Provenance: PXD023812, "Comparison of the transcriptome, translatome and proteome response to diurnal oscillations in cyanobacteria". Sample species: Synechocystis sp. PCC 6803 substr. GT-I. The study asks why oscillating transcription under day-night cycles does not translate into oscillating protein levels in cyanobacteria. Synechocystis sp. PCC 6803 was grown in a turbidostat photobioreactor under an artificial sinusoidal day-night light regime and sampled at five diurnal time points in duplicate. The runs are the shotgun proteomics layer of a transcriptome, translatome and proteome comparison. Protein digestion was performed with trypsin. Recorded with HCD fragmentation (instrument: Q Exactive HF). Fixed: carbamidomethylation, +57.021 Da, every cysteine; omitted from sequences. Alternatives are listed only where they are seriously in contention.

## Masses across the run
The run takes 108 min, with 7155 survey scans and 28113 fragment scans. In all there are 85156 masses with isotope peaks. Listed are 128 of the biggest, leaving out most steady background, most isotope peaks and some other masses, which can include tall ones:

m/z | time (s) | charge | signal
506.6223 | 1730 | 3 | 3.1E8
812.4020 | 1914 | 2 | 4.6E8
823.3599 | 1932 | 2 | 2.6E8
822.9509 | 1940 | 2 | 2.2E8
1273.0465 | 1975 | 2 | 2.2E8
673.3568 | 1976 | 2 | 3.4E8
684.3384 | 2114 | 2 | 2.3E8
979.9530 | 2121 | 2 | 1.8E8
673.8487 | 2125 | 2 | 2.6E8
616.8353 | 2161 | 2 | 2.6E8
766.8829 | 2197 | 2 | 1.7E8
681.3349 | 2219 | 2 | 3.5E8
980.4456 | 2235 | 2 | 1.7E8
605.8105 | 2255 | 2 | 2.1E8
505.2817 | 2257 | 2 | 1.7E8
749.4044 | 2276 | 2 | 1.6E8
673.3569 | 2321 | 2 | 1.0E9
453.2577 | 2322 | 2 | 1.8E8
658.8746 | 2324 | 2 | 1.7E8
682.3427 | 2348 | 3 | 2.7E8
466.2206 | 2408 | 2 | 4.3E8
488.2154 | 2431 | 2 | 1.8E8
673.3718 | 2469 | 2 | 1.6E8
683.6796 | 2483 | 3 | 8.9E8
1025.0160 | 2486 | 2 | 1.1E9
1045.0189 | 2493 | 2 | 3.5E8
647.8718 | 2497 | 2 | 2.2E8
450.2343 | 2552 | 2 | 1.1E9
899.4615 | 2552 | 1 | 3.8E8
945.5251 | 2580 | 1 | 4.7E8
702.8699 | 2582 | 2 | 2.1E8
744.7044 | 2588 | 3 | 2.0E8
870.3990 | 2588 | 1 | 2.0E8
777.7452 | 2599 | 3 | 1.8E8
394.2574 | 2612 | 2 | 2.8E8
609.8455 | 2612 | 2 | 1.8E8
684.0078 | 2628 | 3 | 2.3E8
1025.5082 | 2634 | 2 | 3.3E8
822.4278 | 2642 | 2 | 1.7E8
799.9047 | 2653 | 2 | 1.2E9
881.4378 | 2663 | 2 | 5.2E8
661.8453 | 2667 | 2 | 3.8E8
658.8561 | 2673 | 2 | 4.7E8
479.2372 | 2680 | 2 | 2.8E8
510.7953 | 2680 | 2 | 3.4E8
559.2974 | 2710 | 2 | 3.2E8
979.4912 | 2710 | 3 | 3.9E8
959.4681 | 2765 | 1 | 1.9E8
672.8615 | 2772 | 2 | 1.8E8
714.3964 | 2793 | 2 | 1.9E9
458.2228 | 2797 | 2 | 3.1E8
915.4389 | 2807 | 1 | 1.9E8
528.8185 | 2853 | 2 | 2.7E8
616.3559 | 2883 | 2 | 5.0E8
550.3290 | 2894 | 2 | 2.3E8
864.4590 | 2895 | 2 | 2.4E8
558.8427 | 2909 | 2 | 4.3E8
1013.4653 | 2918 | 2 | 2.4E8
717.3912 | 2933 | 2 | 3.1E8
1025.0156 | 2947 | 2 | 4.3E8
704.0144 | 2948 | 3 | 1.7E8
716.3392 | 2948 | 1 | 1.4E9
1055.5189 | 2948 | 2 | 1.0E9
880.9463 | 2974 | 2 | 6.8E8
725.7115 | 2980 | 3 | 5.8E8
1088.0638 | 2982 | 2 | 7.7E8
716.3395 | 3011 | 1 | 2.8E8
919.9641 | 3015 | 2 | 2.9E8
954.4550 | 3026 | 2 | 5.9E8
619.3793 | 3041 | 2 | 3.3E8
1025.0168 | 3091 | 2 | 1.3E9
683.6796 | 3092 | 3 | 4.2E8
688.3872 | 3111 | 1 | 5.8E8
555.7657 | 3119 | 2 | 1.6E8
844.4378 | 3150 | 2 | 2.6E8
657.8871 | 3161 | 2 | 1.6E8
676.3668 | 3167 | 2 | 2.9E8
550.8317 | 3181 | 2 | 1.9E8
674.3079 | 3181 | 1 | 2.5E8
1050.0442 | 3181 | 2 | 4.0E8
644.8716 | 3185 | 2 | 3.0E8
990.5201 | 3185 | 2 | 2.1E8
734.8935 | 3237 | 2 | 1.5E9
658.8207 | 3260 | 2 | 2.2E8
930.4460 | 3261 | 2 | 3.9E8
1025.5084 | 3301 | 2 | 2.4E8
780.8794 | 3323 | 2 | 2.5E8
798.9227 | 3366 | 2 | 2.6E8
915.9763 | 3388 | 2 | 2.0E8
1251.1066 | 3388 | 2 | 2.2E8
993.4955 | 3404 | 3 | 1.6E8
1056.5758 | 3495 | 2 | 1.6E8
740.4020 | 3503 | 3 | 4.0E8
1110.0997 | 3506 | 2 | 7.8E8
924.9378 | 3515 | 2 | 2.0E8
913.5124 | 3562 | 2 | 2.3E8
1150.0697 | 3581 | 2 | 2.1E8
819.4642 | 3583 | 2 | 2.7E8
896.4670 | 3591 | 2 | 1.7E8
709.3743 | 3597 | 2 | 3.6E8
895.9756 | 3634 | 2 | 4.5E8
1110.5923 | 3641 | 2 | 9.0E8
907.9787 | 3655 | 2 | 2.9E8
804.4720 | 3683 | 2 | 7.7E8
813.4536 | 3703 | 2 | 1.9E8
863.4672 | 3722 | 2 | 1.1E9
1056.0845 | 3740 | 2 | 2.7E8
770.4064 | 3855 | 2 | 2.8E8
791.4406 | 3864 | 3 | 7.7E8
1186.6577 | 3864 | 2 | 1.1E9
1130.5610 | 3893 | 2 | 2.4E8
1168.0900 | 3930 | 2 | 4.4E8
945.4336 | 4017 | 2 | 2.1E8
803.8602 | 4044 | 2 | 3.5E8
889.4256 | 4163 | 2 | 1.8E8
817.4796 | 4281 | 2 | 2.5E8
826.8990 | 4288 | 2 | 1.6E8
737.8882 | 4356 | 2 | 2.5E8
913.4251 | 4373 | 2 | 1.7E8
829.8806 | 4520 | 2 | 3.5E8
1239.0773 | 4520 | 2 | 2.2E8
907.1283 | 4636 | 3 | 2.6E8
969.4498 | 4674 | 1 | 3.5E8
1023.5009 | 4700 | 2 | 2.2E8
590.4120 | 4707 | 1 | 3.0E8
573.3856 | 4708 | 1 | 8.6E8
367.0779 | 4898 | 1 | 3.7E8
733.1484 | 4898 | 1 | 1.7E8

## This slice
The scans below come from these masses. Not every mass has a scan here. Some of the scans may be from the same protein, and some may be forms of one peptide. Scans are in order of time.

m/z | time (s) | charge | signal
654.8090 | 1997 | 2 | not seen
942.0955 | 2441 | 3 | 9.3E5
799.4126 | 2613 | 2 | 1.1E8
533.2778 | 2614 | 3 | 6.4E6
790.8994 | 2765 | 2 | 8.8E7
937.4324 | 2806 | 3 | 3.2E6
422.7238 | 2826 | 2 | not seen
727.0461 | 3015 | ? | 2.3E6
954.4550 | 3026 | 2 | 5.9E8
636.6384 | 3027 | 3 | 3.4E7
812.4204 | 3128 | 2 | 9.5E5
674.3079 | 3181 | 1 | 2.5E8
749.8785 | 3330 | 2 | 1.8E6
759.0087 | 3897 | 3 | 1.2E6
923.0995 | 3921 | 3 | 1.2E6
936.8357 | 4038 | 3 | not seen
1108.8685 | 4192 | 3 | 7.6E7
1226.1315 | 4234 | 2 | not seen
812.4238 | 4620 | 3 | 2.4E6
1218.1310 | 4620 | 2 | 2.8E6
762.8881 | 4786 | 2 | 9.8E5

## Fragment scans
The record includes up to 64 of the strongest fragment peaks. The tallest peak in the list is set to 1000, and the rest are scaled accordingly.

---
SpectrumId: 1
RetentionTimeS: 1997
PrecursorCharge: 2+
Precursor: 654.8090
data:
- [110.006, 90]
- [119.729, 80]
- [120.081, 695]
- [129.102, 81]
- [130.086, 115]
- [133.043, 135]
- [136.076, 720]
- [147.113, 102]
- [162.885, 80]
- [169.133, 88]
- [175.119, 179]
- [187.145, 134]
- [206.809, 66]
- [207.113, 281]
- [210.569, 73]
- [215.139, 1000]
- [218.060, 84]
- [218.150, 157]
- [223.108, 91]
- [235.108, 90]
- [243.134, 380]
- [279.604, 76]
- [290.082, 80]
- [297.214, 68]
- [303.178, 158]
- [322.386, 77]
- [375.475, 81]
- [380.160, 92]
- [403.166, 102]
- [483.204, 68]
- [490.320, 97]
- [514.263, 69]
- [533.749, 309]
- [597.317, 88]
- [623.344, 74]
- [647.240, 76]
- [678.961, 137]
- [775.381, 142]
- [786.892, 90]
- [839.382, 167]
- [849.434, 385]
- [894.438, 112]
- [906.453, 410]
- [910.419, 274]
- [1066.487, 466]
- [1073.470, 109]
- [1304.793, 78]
Plausible peptides:
1) IECGPEEYIAK (99%)
From: sucrose-phosphate synthase (sps, Q55440)
Ion assignments: 129.102 [y1-H2O], 130.086 [y1-NH3], 133.043 [imm. C(cam)], 136.076 [imm. Y], 147.113 [y1], 215.139 [a2], 218.060 [internal CG], 218.150 [y2], 243.134 [b2], 290.082 [internal EC], 403.166 [b3], 533.749 [y9(2+)], 623.344 [y5], 849.434 [y7], 906.453 [y8], 1066.487 [y9], 1073.470 [b9-H2O]

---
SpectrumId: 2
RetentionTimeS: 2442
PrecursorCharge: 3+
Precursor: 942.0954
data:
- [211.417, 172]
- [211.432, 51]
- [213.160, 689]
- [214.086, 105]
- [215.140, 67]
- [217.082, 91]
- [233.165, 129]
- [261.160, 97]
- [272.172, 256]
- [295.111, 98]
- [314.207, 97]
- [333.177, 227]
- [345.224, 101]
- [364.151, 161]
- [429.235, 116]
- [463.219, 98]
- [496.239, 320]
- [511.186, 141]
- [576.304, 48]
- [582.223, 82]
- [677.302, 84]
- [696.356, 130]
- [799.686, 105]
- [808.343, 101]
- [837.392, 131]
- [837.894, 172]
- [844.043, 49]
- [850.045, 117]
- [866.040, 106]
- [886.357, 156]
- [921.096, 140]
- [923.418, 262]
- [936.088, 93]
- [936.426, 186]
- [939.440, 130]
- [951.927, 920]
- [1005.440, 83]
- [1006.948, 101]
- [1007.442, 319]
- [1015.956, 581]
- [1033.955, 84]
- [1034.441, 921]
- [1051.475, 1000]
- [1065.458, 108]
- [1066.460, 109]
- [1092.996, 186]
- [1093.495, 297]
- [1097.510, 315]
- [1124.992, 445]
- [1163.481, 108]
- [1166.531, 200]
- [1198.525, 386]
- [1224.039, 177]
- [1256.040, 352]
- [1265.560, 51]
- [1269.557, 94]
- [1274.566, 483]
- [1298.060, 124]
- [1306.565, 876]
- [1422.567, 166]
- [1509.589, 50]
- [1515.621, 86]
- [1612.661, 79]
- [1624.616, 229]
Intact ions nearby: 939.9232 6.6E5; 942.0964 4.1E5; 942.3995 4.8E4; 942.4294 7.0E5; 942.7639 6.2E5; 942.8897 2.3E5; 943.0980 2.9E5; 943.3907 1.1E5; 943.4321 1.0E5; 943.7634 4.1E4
Plausible peptides:
1) VITDFM[Oxidation]AQGGDFTRGN[Deamidated]GTGGESIYGEK (95%)
From: Peptidyl-prolyl cis-trans isomerase slr1251 (slr1251, P73789)
Ion assignments: 213.160 [b2], 215.140 [internal IT], 217.082 [internal TD], 295.111 [internal FM[Oxidation]], 314.207 [b3], 333.177 [y3], 364.151 [internal TDF], 429.235 [b4], 463.219 [internal IYGE], 496.239 [y4], 511.186 [internal TDFM[Oxidation]], 576.304 [b5], 696.356 [y6], 837.392 [y16(2+)], 837.894 [y16(2+) M+1], 923.418 [y18(2+)], 936.088 [parent-H2O(3+)], 936.426 [parent-NH3(3+)], 939.440 [y9], 951.927 [y19(2+)], 1006.948 [y20-H2O(2+)], 1007.442 [y20-NH3(2+)], 1015.956 [y20(2+)], 1051.475 [y21(2+)], 1092.996 [y22-CH4SO(2+)], 1093.495 [y22-CH4SO(2+) M+1], 1097.510 [y11], 1124.992 [y22(2+)], 1166.531 [y23-CH4SO(2+)], 1198.525 [y23(2+)], 1224.039 [y24-CH4SO(2+)], 1256.040 [y24(2+)], 1269.557 [y13], 1274.566 [y25-CH4SO(2+)], 1298.060 [y25-NH3(2+)], 1306.565 [y25(2+)]

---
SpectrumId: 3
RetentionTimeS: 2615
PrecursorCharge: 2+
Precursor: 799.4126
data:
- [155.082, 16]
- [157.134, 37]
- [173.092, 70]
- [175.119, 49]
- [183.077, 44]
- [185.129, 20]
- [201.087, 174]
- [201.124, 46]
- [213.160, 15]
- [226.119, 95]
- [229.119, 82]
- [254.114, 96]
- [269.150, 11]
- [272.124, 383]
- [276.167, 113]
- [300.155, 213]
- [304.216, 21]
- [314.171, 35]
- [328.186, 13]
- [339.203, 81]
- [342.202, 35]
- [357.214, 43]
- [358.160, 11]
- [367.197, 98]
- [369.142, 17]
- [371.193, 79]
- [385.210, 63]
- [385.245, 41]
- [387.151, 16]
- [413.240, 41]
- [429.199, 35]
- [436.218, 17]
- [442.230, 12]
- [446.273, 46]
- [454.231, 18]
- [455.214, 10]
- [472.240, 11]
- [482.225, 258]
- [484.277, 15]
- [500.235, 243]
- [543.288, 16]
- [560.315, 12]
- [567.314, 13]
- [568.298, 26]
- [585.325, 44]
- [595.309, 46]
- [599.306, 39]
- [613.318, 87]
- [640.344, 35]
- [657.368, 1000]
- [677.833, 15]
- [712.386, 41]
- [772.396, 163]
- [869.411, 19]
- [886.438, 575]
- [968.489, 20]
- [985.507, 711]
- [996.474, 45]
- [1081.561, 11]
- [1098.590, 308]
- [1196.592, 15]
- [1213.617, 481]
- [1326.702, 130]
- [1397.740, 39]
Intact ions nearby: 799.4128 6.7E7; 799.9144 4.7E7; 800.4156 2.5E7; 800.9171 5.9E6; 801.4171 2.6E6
Plausible peptides:
1) EAALDIVNDPNGITR (99%)
From: C-phycocyanin beta subunit (cpcB, Q54714)
Ion assignments: 157.134 [internal AL-CO], 173.092 [a2], 175.119 [y1], 183.077 [b2-H2O], 185.129 [internal AL], 201.087 [b2], 201.124 [internal LD-CO], 213.160 [internal IV], 229.119 [internal LD], 254.114 [b3-H2O], 272.124 [b3], 276.167 [y2], 300.155 [internal ALD], 328.186 [internal DIV], 342.202 [internal LDI], 357.214 [a4], 367.197 [b4-H2O], 371.193 [internal AALD], 385.210 [b4], 413.240 [internal ALDI], 442.230 [internal DIVN], 446.273 [y4], 472.240 [a5], 482.225 [b5-H2O], 500.235 [b5], 543.288 [y5-NH3], 560.315 [y5], 585.325 [a6], 595.309 [b6-H2O], 613.318 [b6], 640.344 [y6-NH3], 657.368 [y6], 712.386 [b7], 772.396 [y7], 869.411 [y8-NH3], 886.438 [y8], 968.489 [y9-NH3], 985.507 [y9], 1081.561 [y10-NH3], 1098.590 [y10], 1196.592 [y11-NH3], 1213.617 [y11], 1326.702 [y12], 1397.740 [y13]

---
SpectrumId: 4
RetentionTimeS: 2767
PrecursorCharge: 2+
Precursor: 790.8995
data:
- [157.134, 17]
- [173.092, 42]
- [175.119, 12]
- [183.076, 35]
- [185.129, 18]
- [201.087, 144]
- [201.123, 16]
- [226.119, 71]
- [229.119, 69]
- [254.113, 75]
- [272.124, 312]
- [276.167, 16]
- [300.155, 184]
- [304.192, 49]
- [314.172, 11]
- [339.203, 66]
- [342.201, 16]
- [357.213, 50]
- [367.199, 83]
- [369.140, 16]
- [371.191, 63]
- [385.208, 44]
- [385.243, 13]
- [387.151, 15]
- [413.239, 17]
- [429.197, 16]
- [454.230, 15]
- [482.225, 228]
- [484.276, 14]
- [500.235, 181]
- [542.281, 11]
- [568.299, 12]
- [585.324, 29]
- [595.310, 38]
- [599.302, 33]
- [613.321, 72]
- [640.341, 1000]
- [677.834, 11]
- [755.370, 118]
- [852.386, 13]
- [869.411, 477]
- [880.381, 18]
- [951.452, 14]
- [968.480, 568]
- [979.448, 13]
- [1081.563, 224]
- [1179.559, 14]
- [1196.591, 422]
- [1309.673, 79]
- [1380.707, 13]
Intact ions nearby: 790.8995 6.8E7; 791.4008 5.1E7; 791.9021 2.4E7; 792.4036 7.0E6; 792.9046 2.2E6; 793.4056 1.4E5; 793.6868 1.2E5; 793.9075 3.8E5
Compared with scan 3, this peptide measures about 17.03 Da lighter. Shared peaks include that scan's b2, b3, b4, b5, b6, y1 and y2. Shifted by that mass: scan 3's y6 to 640.341, y7 to 755.370, y8 to 869.411, y9 to 968.480, y10 to 1081.563.
Plausible peptides:
1) EAALDIVNDPN[Ammonia-loss]GITR (70%)
2) none of these (30%)
From: C-phycocyanin beta subunit (cpcB, Q54714), if the peptide is right
Ion assignments: 157.134 [internal AL-CO], 173.092 [a2], 175.119 [y1], 183.076 [b2-H2O], 185.129 [internal AL], 201.087 [b2], 201.123 [internal LD-CO], 229.119 [internal LD], 254.113 [b3-H2O], 272.124 [b3], 276.167 [y2], 300.155 [internal ALD], 342.201 [internal LDI], 357.213 [a4], 367.199 [b4-H2O], 371.191 [internal AALD], 385.208 [b4], 413.239 [internal ALDI], 482.225 [b5-H2O], 500.235 [b5], 585.324 [a6], 595.310 [b6-H2O], 613.321 [b6], 640.341 [y6], 755.370 [y7], 852.386 [y8-NH3], 869.411 [y8], 951.452 [y9-NH3], 968.480 [y9], 1081.563 [y10], 1179.559 [y11-NH3], 1196.591 [y11], 1309.673 [y12], 1380.707 [y13]

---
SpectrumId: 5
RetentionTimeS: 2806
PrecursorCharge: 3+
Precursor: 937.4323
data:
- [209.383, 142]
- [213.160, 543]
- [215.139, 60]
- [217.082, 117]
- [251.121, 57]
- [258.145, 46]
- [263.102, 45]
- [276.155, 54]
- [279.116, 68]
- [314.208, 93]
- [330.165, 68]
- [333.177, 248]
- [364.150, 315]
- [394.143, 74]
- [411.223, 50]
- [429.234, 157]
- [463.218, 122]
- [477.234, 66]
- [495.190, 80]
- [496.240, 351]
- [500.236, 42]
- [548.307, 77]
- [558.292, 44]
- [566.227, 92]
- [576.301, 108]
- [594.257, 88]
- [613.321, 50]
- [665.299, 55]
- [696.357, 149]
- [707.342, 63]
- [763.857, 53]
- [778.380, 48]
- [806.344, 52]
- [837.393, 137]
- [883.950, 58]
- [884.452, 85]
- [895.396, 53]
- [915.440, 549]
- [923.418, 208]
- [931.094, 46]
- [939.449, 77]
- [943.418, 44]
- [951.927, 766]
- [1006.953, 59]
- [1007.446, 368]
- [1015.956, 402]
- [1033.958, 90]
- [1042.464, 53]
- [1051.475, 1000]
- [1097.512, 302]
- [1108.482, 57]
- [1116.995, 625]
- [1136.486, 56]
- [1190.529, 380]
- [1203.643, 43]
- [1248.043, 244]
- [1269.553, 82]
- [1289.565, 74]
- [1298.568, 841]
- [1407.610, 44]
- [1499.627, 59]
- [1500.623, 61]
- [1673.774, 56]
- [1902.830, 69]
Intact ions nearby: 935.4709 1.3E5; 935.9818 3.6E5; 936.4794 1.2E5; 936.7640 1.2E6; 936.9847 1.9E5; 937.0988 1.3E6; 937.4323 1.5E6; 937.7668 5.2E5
Plausible peptides:
1) VITDFMAQGGDFTRGN[Deamidated]GTGGESIYGEK picked at isotope +2 (90%)
From: Peptidyl-prolyl cis-trans isomerase slr1251 (slr1251, P73789)
Ion assignments: 213.160 [b2], 215.139 [internal IT], 217.082 [internal TD], 251.121 [internal FM-CO], 258.145 [y2-H2O], 263.102 [internal DF], 276.155 [y2], 279.116 [internal FM], 314.208 [b3], 330.165 [internal ITD], 333.177 [y3], 364.150 [internal TDF], 394.143 [internal DFM], 411.223 [b4-H2O], 429.234 [b4], 463.218 [internal IYGE], 477.234 [internal ITDF], 495.190 [internal TDFM], 496.240 [y4], 548.307 [a5], 558.292 [b5-H2O], 576.301 [b5], 696.357 [y6], 707.342 [b6], 763.857 [y15(2+)], 778.380 [b7], 837.393 [y16(2+)], 923.418 [y18(2+)], 931.094 [parent-NH3(3+)], 939.449 [y9], 943.418 [y19-NH3(2+)], 951.927 [y19(2+)], 1006.953 [y20-H2O(2+)], 1007.446 [y20-NH3(2+)], 1015.956 [y20(2+)], 1042.464 [y21-H2O(2+)], 1051.475 [y21(2+)], 1097.512 [y11], 1108.482 [y22-NH3(2+)], 1116.995 [y22(2+)], 1190.529 [y23(2+)], 1248.043 [y24(2+)], 1269.553 [y13], 1289.565 [y25-H2O(2+)], 1298.568 [y25(2+)], 1673.774 [y16], 1902.830 [y19]

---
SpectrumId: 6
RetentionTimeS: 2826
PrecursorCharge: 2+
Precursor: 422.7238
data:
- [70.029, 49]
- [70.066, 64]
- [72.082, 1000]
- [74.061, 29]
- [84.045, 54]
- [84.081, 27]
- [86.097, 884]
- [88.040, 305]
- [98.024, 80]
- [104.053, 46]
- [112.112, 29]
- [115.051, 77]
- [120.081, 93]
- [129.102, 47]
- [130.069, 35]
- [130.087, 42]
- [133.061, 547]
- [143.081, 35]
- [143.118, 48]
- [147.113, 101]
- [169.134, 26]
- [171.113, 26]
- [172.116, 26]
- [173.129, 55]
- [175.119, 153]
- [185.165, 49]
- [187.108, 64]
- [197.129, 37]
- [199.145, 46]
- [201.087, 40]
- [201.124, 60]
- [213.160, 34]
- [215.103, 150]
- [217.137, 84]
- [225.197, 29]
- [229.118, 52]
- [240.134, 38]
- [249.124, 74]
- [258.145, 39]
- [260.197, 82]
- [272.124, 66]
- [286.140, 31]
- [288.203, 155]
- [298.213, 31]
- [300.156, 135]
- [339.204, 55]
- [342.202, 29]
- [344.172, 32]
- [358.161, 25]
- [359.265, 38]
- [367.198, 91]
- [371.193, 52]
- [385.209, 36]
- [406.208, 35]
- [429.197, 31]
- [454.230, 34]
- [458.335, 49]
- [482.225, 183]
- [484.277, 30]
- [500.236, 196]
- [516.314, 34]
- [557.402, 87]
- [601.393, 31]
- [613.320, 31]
Relative to scan 3, this peptide measures about 753.38 Da lighter. Recurring here: scan 3's b2, b3, b4, b5 and b6. Moved by the same mass: that scan's y8 to 133.061 (y1 here).
Plausible peptides:
1) EAALDIVN (98%)
From: C-phycocyanin beta subunit (cpcB, Q54714)
Ion assignments: 72.082 [imm. V], 84.045 [imm. E-H2O], 86.097 [imm. L/I], 88.040 [imm. D], 115.051 [y1-H2O], 133.061 [y1], 143.081 [internal AA], 185.165 [internal IV-CO], 201.087 [b2], 201.124 [internal LD-CO], 213.160 [internal IV], 215.103 [y2-NH3], 229.118 [internal LD], 272.124 [b3], 300.156 [internal ALD], 342.202 [internal LDI], 367.198 [b4-H2O], 371.193 [internal AALD], 385.209 [b4], 482.225 [b5-H2O], 500.236 [b5], 613.320 [b6]

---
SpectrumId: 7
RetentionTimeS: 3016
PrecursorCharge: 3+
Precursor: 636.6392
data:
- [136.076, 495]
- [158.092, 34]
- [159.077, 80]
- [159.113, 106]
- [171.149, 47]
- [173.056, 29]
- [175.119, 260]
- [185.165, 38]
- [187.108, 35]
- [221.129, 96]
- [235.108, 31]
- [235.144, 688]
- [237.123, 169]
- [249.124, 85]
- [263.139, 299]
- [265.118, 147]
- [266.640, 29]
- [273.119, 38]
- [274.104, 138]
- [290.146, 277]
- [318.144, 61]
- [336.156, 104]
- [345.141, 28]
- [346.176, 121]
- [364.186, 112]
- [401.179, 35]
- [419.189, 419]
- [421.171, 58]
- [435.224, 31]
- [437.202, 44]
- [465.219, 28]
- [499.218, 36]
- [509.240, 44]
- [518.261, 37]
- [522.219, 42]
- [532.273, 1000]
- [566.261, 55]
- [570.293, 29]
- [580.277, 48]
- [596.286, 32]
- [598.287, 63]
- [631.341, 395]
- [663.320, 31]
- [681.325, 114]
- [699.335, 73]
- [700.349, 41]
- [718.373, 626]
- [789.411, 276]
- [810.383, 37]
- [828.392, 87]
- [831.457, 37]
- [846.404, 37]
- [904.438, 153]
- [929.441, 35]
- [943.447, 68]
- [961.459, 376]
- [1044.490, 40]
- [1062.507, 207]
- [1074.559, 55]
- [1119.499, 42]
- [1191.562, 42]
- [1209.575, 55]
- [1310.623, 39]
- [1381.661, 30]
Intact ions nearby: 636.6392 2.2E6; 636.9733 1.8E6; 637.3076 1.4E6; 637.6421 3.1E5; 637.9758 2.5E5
Plausible peptides:
1) YVTYATFTGDASVLEDR (99%)
From: C-phycocyanin beta subunit (cpcB, Q54714)
Ion assignments: 136.076 [imm. Y], 158.092 [y1-NH3], 159.077 [internal TG], 159.113 [internal SV-CO], 173.056 [internal GD], 175.119 [y1], 187.108 [internal SV], 221.129 [internal TF-CO], 235.108 [internal YA], 235.144 [a2], 237.123 [internal TY-CO], 249.124 [internal TF], 263.139 [b2], 265.118 [internal TY], 266.640 [y4(2+)], 273.119 [y2-NH3], 274.104 [internal TGD], 290.146 [y2], 318.144 [internal TYA-H2O], 336.156 [internal TYA], 345.141 [internal TGDA], 346.176 [b3-H2O], 364.186 [b3], 401.179 [y3-H2O], 419.189 [y3], 421.171 [internal FTGD], 435.224 [internal VTYA], 437.202 [internal TYAT], 509.240 [b4-H2O], 532.273 [y4], 570.293 [a5], 580.277 [b5-H2O], 596.286 [y11-H2O(2+)], 598.287 [b5], 631.341 [y5], 681.325 [b6-H2O], 699.335 [b6], 718.373 [y6], 789.411 [y7], 828.392 [b7-H2O], 846.404 [b7], 904.438 [y8], 929.441 [b8-H2O], 943.447 [y9-H2O], 961.459 [y9], 1044.490 [y10-H2O], 1062.507 [y10], 1119.499 [b10], 1191.562 [y11-H2O], 1209.575 [y11], 1310.623 [y12], 1381.661 [y13]

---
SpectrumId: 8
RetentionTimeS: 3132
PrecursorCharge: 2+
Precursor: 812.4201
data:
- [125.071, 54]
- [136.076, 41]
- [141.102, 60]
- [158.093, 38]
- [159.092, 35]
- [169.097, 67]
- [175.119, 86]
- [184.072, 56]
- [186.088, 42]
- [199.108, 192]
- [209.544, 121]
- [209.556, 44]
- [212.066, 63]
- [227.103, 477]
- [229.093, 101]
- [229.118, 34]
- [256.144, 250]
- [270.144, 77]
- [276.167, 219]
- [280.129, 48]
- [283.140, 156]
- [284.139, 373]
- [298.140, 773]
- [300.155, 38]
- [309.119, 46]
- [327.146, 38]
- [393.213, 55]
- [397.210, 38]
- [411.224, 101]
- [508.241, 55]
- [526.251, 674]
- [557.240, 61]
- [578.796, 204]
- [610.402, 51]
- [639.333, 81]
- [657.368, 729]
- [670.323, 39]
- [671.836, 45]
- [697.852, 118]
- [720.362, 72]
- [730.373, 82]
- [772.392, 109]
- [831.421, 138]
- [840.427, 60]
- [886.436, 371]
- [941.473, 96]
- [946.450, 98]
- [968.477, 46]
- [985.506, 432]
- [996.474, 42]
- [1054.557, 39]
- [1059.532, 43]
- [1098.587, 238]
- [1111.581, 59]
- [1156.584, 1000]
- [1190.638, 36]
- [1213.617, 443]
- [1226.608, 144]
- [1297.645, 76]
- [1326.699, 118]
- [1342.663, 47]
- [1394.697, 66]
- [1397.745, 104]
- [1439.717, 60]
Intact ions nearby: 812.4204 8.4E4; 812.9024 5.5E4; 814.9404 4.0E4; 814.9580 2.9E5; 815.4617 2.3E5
Compared with scan 3, the neutral mass is about 26.02 Da heavier. Shared peaks include that scan's y6, y7, y8, y9, y10, y11, y12 and y13. Moved by the same mass: scan 3's b2 to 227.103, b3 to 298.140, b4 to 411.224, b5 to 526.251, b6 to 639.333.
Plausible peptides:
1) [Delta:H(2)C(2)]-EAALDIVNDPNGITR (90%)
From: C-phycocyanin beta subunit (cpcB, Q54714)
Ion assignments: 158.093 [y1-NH3], 175.119 [y1], 199.108 [a2], 227.103 [b2], 229.118 [internal LD], 270.144 [a3], 276.167 [y2], 280.129 [b3-H2O], 298.140 [b3], 300.155 [internal ALD], 393.213 [b4-H2O], 411.224 [b4], 508.241 [b5-H2O], 526.251 [b5], 639.333 [b6], 657.368 [y6], 772.392 [y7], 886.436 [y8], 968.477 [y9-NH3], 985.506 [y9], 1098.587 [y10], 1213.617 [y11], 1326.699 [y12], 1397.745 [y13]

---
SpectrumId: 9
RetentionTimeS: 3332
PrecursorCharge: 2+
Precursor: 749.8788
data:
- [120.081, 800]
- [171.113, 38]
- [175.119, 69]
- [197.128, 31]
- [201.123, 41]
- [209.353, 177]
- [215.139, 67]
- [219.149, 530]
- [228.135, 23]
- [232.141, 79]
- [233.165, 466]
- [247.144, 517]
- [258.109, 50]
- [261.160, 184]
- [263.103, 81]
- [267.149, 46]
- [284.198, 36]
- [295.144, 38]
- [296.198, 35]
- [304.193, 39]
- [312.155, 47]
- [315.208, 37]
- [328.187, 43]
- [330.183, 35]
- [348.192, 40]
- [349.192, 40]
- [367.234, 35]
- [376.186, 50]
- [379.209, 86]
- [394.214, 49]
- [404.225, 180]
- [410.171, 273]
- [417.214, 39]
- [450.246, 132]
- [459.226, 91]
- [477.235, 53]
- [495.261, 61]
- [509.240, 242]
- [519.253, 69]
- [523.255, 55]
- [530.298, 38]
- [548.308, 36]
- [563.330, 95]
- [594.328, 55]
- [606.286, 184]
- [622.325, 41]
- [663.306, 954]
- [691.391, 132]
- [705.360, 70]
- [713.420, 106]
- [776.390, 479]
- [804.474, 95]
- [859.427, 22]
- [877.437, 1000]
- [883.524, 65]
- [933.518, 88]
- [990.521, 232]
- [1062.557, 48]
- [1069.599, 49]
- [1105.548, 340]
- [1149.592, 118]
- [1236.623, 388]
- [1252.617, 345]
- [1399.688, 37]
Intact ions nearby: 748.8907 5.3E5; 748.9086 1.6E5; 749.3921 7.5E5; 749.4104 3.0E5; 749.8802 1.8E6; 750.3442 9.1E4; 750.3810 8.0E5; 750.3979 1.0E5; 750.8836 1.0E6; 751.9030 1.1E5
Plausible peptides:
1) VFFDITIGSDTAGR (99%)
From: Peptidyl-prolyl cis-trans isomerase slr1251 (slr1251, P73789)
Ion assignments: 120.081 [imm. F], 175.119 [y1], 197.128 [internal IT-H2O], 215.139 [internal IT], 219.149 [a2], 232.141 [y2], 247.144 [b2], 263.103 [internal FD], 267.149 [internal FF-CO], 295.144 [internal FF], 376.186 [internal FDI], 394.214 [b3], 404.225 [y4], 410.171 [internal FFD], 477.235 [internal FDIT], 509.240 [b4], 519.253 [y5], 523.255 [internal FFDI], 594.328 [a5], 606.286 [y6], 622.325 [b5], 663.306 [y7], 705.360 [b6-H2O], 776.390 [y8], 859.427 [y9-H2O], 877.437 [y9], 990.521 [y10], 1105.548 [y11], 1252.617 [y12], 1399.688 [y13]
Likely co-fragmented peptide: VAGEAWGLPLIDQK/2 at m/z 748.91, with 171.113 [b2], 228.135 [b3], 713.420 [y6], 883.524 [y8], 1069.599 [y9]

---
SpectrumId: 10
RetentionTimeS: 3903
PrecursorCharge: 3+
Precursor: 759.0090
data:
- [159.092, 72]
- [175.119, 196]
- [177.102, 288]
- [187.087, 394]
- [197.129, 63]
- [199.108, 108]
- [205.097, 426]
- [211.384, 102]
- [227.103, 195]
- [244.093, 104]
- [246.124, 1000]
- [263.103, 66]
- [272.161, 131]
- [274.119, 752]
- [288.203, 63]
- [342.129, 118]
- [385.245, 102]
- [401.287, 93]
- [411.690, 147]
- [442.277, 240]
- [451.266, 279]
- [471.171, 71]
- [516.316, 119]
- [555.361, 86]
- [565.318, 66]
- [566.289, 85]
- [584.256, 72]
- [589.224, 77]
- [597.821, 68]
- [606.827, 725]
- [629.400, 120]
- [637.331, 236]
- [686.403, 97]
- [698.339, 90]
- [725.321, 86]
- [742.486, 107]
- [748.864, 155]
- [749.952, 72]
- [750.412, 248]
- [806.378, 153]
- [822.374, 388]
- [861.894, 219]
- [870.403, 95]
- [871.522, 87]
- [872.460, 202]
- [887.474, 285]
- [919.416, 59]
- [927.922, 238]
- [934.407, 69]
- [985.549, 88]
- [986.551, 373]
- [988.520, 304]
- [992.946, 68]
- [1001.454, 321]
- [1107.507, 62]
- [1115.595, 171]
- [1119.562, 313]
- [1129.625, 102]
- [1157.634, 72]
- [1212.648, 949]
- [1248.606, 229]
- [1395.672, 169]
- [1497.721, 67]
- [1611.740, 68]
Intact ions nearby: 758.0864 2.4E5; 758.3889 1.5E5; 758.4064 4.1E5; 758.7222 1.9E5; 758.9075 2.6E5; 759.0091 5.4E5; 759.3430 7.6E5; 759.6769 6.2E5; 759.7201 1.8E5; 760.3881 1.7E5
Plausible peptides:
1) SWFDQDTFEMTHLADYLR (99%)
From: Sll0735 protein (sll0735, P74630)
Ion assignments: 159.092 [imm. W], 175.119 [y1], 244.093 [internal DQ], 246.124 [a2], 263.103 [internal FD], 274.119 [b2], 288.203 [y2], 451.266 [y3], 566.289 [y4], 637.331 [y5], 698.339 [y11(2+)], 748.864 [y12(2+)], 750.412 [y6], 806.378 [y13(2+)], 861.894 [y14-NH3(2+)], 870.403 [y14(2+)], 887.474 [y7], 927.922 [y15(2+)], 988.520 [y8], 992.946 [y16-NH3(2+)], 1001.454 [y16(2+)], 1119.562 [y9], 1248.606 [y10], 1395.672 [y11], 1611.740 [y13]

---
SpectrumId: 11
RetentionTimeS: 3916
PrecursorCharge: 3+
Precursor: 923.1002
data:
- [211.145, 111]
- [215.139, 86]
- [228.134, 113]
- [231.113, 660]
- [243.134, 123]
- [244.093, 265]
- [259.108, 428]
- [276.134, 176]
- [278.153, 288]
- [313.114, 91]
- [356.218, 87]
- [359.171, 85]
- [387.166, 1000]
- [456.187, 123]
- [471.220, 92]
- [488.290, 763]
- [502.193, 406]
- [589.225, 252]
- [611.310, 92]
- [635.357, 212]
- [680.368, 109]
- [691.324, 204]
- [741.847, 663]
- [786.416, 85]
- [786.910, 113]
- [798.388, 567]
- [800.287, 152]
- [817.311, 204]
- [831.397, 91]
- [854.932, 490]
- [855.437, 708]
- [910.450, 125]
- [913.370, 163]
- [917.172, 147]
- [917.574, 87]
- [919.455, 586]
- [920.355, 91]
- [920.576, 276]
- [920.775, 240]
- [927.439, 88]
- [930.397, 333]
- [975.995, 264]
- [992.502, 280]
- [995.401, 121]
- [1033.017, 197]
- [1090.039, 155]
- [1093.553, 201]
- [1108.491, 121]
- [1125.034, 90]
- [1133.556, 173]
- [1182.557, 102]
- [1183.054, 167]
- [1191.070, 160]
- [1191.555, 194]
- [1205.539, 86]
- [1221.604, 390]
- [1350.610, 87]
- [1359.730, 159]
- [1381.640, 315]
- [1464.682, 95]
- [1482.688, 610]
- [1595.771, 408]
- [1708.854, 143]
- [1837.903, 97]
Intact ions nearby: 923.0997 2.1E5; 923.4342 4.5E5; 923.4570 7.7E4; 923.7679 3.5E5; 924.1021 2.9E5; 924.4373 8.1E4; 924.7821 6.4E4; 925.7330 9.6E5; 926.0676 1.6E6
Plausible peptides:
1) [Gln->pyro-Glu]-QFQDSNNLEIITCGATHGYFPLMK (99%)
From: Sll0735 protein (sll0735, P74630)
Ion assignments: 211.145 [internal PL], 215.139 [internal IT], 228.134 [internal NL], 231.113 [a2], 243.134 [internal LE], 244.093 [internal QD], 259.108 [b2], 276.134 [internal FQ], 278.153 [y2], 356.218 [internal LEI], 359.171 [a3], 387.166 [b3], 471.220 [internal NNLE], 488.290 [y4], 502.193 [b4], 589.225 [b5], 611.310 [y11(2+)], 635.357 [y5], 691.324 [y12(2+)], 741.847 [y13(2+)], 798.388 [y14(2+)], 800.287 [b7-NH3], 817.311 [b7], 854.932 [y15(2+)], 855.437 [y7], 910.450 [y16-H2O(2+)], 913.370 [b8-NH3], 919.455 [y16(2+)], 930.397 [b8], 975.995 [y17(2+)], 992.502 [y8], 1033.017 [y18(2+)], 1090.039 [y19(2+)], 1093.553 [y9], 1125.034 [y20-NH3(2+)], 1133.556 [y20(2+)], 1182.557 [y21-NH3(2+)], 1183.054 [y21-NH3(2+) M+1], 1191.070 [y21(2+)], 1221.604 [y11], 1381.640 [y12], 1464.682 [y13-H2O], 1482.688 [y13], 1595.771 [y14], 1708.854 [y15], 1837.903 [y16]

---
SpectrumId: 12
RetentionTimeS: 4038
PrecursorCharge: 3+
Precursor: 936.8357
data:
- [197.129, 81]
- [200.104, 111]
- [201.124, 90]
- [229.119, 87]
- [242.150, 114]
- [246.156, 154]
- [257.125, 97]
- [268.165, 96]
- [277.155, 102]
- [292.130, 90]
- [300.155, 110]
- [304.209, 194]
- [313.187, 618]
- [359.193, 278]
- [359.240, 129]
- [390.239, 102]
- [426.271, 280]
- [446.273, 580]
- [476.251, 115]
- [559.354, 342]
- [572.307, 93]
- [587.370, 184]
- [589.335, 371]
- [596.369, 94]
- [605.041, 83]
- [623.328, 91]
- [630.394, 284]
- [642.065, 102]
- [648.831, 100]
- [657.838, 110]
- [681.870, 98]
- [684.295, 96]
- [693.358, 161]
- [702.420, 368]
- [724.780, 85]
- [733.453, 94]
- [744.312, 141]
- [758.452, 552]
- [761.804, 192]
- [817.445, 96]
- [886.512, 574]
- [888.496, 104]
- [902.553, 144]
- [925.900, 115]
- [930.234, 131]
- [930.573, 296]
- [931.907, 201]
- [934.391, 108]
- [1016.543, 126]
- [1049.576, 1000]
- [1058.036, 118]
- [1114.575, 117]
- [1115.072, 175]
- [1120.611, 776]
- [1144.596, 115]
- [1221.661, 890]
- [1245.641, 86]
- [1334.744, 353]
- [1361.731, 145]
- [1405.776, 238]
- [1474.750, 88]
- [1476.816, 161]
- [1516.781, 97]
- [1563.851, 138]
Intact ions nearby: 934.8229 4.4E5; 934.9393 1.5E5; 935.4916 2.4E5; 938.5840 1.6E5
Plausible peptides:
1) IAQLYIDAQQTSAALTAYQQALSLAR (99%)
From: Slr1196 protein (slr1196, P73344)
Ion assignments: 200.104 [internal AQ], 201.124 [internal LS], 229.119 [internal ID], 242.150 [internal QL], 246.156 [y2], 257.125 [internal QQ], 277.155 [internal LY], 292.130 [internal YQ], 300.155 [internal IDA], 313.187 [b3], 359.240 [y3], 390.239 [internal LYI], 426.271 [b4], 446.273 [y4], 476.251 [internal AQLY], 559.354 [y5], 572.307 [b5-NH3], 589.335 [b5], 630.394 [y6], 702.420 [b6], 758.452 [y7], 817.445 [b7], 886.512 [y8], 1016.543 [b9], 1049.576 [y9], 1120.611 [y10], 1144.596 [b10], 1221.661 [y11], 1245.641 [b11], 1334.744 [y12], 1405.776 [y13], 1474.750 [b14], 1476.816 [y14], 1563.851 [y15]

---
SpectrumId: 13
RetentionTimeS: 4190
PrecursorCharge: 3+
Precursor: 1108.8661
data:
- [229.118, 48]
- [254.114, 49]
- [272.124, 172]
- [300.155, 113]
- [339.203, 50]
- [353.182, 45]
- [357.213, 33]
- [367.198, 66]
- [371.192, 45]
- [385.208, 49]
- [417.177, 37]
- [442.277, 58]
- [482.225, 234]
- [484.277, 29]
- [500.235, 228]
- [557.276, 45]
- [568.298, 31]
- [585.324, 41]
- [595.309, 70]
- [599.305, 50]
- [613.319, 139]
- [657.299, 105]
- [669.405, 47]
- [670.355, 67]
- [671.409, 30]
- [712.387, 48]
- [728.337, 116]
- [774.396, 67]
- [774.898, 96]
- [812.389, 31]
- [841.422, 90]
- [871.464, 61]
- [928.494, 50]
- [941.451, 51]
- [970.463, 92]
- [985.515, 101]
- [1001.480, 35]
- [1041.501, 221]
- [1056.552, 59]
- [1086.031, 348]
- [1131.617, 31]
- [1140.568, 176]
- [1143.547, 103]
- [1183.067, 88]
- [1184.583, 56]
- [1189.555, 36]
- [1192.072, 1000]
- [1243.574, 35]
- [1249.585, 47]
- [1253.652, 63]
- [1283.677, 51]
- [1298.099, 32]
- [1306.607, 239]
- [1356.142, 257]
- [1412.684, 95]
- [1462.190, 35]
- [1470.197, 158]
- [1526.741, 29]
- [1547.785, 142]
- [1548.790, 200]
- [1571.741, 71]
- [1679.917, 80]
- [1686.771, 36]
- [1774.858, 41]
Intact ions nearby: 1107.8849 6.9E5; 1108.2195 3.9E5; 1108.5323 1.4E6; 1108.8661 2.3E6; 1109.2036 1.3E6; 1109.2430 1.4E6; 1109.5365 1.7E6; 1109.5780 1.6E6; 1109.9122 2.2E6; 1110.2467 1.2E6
Plausible peptides:
1) EAALDIVNDPN[Deamidated]GITRGDCSAIVAEIAGYFDR picked at isotope +1 (90%)
From: C-phycocyanin beta subunit (cpcB, Q54714)
Ion assignments: 229.118 [internal LD], 254.114 [b3-H2O], 272.124 [b3], 300.155 [internal ALD], 357.213 [a4], 367.198 [b4-H2O], 371.192 [internal AALD], 385.208 [b4], 482.225 [b5-H2O], 500.235 [b5], 585.324 [a6], 595.309 [b6-H2O], 613.319 [b6], 657.299 [y5], 712.387 [b7], 728.337 [y6], 841.422 [y7], 941.451 [b9], 970.463 [y8], 1041.501 [y9], 1086.031 [y20(2+)], 1140.568 [y10], 1143.547 [y21(2+)], 1183.067 [y22-H2O(2+)], 1192.072 [y22(2+)], 1249.585 [y23(2+)], 1253.652 [y11], 1298.099 [y24-NH3(2+)], 1306.607 [y24(2+)], 1356.142 [y25(2+)], 1412.684 [y26(2+)], 1470.197 [y27(2+)], 1526.741 [y28(2+)], 1571.741 [y14], 1686.771 [y15]

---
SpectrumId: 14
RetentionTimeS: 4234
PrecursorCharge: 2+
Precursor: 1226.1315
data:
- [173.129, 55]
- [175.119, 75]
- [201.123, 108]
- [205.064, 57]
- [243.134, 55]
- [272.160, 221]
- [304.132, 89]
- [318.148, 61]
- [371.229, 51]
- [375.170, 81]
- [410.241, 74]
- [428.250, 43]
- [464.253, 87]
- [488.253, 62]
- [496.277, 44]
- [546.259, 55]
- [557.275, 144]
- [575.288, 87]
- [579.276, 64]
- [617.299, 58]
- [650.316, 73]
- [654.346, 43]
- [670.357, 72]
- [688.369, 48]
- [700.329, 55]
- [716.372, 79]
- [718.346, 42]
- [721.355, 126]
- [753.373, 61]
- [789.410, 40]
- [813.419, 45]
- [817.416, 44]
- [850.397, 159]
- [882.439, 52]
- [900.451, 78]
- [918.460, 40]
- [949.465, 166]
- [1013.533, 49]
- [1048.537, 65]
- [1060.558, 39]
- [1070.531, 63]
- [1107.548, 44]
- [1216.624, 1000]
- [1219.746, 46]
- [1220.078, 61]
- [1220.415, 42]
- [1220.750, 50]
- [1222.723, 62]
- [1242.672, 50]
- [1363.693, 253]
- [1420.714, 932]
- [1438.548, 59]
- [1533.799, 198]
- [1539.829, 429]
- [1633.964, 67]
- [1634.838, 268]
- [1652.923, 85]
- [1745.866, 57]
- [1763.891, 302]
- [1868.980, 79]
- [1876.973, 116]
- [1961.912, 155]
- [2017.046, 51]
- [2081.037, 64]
Plausible peptides:
1) SIAVGM[Oxidation]IETLGFPAVVEAADSMVK (99%)
From: Carboxysome shell protein CcmK1 (ccmK1, P72760)
Ion assignments: 173.129 [a2], 201.123 [b2], 205.064 [internal GM[Oxidation]], 243.134 [internal IE], 272.160 [b3], 304.132 [internal VGM[Oxidation]], 318.148 [internal GM[Oxidation]I], 371.229 [b4], 375.170 [internal AVGM[Oxidation]], 410.241 [b5-H2O], 428.250 [b5], 464.253 [y4], 496.277 [internal PAVVE], 557.275 [b6-H2O], 575.288 [b6], 579.276 [y5], 650.316 [y6], 670.357 [b7-H2O], 688.369 [b7], 721.355 [y7], 817.416 [b8], 850.397 [y8], 900.451 [b9-H2O], 918.460 [b9], 949.465 [y9], 1013.533 [b10-H2O], 1048.537 [y10], 1216.624 [y12], 1363.693 [y13], 1420.714 [y14], 1533.799 [y15], 1634.838 [y16], 1745.866 [y17-H2O], 1763.891 [y17], 1876.973 [y18], 2081.037 [y20]

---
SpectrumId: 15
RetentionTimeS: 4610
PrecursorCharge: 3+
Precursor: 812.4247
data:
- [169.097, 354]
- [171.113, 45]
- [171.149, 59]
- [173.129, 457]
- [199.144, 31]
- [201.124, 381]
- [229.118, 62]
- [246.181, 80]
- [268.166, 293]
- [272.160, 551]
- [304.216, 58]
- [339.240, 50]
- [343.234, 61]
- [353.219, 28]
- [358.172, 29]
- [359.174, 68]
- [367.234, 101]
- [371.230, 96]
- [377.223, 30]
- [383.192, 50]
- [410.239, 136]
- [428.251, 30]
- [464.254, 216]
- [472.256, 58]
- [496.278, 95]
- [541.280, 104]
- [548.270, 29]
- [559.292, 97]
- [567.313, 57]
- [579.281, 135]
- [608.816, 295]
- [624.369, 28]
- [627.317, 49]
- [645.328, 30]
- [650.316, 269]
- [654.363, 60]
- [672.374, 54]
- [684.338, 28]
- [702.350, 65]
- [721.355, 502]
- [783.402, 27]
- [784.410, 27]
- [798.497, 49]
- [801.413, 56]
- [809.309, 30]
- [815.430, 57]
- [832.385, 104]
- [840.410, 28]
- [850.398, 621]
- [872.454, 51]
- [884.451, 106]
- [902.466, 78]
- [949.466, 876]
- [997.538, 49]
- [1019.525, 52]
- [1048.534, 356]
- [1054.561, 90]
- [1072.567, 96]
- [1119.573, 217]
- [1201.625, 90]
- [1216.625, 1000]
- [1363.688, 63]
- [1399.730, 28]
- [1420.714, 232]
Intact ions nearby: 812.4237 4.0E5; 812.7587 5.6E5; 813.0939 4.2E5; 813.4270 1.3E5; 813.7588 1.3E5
Against scan 14, this peptide measures about 16.00 Da lighter. Shared peaks include scan 14's y6, y7, y8, y9, y10, y12, y13 and y14. Moved by the same mass: that scan's b6 to 559.292, b7 to 672.374, b8 to 801.413, b9 to 902.466.
Plausible peptides:
1) SIAVGMIETLGFPAVVEAADSMVK (99%)
From: Carboxysome shell protein CcmK1 (ccmK1, P72760)
Ion assignments: 169.097 [internal PA], 171.113 [internal AV], 171.149 [internal VV-CO], 173.129 [a2], 199.144 [internal VV], 201.124 [b2], 229.118 [internal VE], 246.181 [y2], 268.166 [internal PAV], 272.160 [b3], 343.234 [a4], 353.219 [b4-H2O], 359.174 [internal AVGM], 367.234 [internal PAVV], 371.230 [b4], 377.223 [y3], 410.239 [b5-H2O], 428.251 [b5], 464.254 [y4], 496.278 [internal PAVVE], 541.280 [b6-H2O], 559.292 [b6], 567.313 [internal PAVVEA], 579.281 [y5], 608.816 [y12(2+)], 650.316 [y6], 654.363 [b7-H2O], 672.374 [b7], 702.350 [y14-NH3(2+)], 721.355 [y7], 783.402 [b8-H2O], 784.410 [b8-H2O M+1], 801.413 [b8], 832.385 [y8-H2O], 850.398 [y8], 884.451 [b9-H2O], 902.466 [b9], 949.466 [y9], 997.538 [b10-H2O], 1048.534 [y10], 1054.561 [b11-H2O], 1072.567 [b11], 1119.573 [y11], 1201.625 [b12-H2O], 1216.625 [y12], 1363.688 [y13], 1420.714 [y14]

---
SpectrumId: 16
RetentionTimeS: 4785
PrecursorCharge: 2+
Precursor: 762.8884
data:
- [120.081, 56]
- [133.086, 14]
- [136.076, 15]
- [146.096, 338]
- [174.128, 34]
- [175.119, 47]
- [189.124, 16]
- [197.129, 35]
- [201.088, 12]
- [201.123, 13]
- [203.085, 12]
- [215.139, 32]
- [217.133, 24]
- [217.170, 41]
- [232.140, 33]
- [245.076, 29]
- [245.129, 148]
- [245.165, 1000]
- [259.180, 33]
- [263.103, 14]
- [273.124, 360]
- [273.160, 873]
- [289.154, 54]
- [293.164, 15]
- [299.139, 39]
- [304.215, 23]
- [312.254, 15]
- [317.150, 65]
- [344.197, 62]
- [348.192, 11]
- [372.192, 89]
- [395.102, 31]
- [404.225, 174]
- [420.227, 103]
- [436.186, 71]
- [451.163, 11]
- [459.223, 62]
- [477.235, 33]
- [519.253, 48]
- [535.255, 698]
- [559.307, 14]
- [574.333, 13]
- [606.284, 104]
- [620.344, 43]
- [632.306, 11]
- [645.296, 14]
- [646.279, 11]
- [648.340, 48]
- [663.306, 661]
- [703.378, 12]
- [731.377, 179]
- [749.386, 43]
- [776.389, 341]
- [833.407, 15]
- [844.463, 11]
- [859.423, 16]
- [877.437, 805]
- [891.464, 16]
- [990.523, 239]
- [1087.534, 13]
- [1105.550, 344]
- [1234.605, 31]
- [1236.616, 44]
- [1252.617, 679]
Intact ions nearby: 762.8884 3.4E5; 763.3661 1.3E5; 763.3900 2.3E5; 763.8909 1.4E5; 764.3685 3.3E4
Relative to scan 9, the neutral mass is about 26.02 Da heavier. Shared peaks include scan 9's y5, y6, y7, y8, y9, y10, y11 and y12. Shifted by that mass: scan 9's b2 to 273.160, b3 to 420.227, b4 to 535.255, b5 to 648.340.
Plausible peptides:
1) [Delta:H(2)C(2)]-VFFDITIGSDTAGR (85%)
2) none of these (15%)
From: Peptidyl-prolyl cis-trans isomerase slr1251 (slr1251, P73789)
Ion assignments: 120.081 [imm. F], 175.119 [y1], 197.129 [internal IT-H2O], 215.139 [internal IT], 232.140 [y2], 245.165 [a2], 263.103 [internal FD], 273.160 [b2], 404.225 [y4], 420.227 [b3], 477.235 [internal FDIT], 519.253 [y5], 535.255 [b4], 606.284 [y6], 620.344 [a5], 645.296 [y7-H2O], 646.279 [y7-NH3], 648.340 [b5], 663.306 [y7], 731.377 [b6-H2O], 749.386 [b6], 776.389 [y8], 844.463 [b7-H2O], 859.423 [y9-H2O], 877.437 [y9], 990.523 [y10], 1087.534 [y11-H2O], 1105.550 [y11], 1234.605 [y12-H2O], 1252.617 [y12]

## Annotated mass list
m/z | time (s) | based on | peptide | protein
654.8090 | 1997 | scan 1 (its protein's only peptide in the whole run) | IECGPEEYIAK | sps (rests on one peptide)
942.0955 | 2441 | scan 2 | VITDFM[Oxidation]AQGGDFTRGN[Deamidated]GTGGESIYGEK | slr1251
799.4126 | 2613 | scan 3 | EAALDIVNDPNGITR | cpcB
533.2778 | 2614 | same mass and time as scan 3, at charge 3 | EAALDIVNDPNGITR | cpcB
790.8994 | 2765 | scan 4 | EAALDIVNDPN[Ammonia-loss]GITR (uncertain) | cpcB, if the peptide is right
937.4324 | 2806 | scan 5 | VITDFMAQGGDFTRGN[Deamidated]GTGGESIYGEK picked at isotope +2 | slr1251
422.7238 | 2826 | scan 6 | EAALDIVN | cpcB
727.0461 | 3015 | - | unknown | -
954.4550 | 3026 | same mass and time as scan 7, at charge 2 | YVTYATFTGDASVLEDR | cpcB
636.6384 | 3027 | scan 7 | YVTYATFTGDASVLEDR | cpcB
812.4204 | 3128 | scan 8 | [Delta:H(2)C(2)]-EAALDIVNDPNGITR | cpcB
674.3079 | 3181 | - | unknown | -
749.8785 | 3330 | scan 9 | VFFDITIGSDTAGR | slr1251
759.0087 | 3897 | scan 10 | SWFDQDTFEMTHLADYLR | Sll0735 protein (P74630)
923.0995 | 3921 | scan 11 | [Gln->pyro-Glu]-QFQDSNNLEIITCGATHGYFPLMK | Sll0735 protein (P74630)
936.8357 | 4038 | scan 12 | IAQLYIDAQQTSAALTAYQQALSLAR | Slr1196 protein (P73344)
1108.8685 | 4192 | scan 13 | EAALDIVNDPN[Deamidated]GITRGDCSAIVAEIAGYFDR picked at isotope +1 | cpcB
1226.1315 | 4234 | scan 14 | SIAVGM[Oxidation]IETLGFPAVVEAADSMVK | ccmK1
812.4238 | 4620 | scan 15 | SIAVGMIETLGFPAVVEAADSMVK | ccmK1
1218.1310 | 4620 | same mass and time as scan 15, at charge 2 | SIAVGMIETLGFPAVVEAADSMVK | ccmK1
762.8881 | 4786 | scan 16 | [Delta:H(2)C(2)]-VFFDITIGSDTAGR | slr1251

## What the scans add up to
- Scans 2, 5, 9 and 16: 2 peptides of Peptidyl-prolyl cis-trans isomerase slr1251 (slr1251, P73789). These scans cover residues 5-18 and 62-88 of its 171 residues.
- Scans 3, 6, 7, 8 and 13: 4 peptides of C-phycocyanin beta subunit (cpcB, Q54714). These scans cover residues 92-108 and 136-166 of its 172 residues. Scan 4 may belong here too.
- Scans 10 and 11: 2 peptides of Sll0735 protein (sll0735, P74630). These scans cover residues 134-157 and 375-392 of its 529 residues.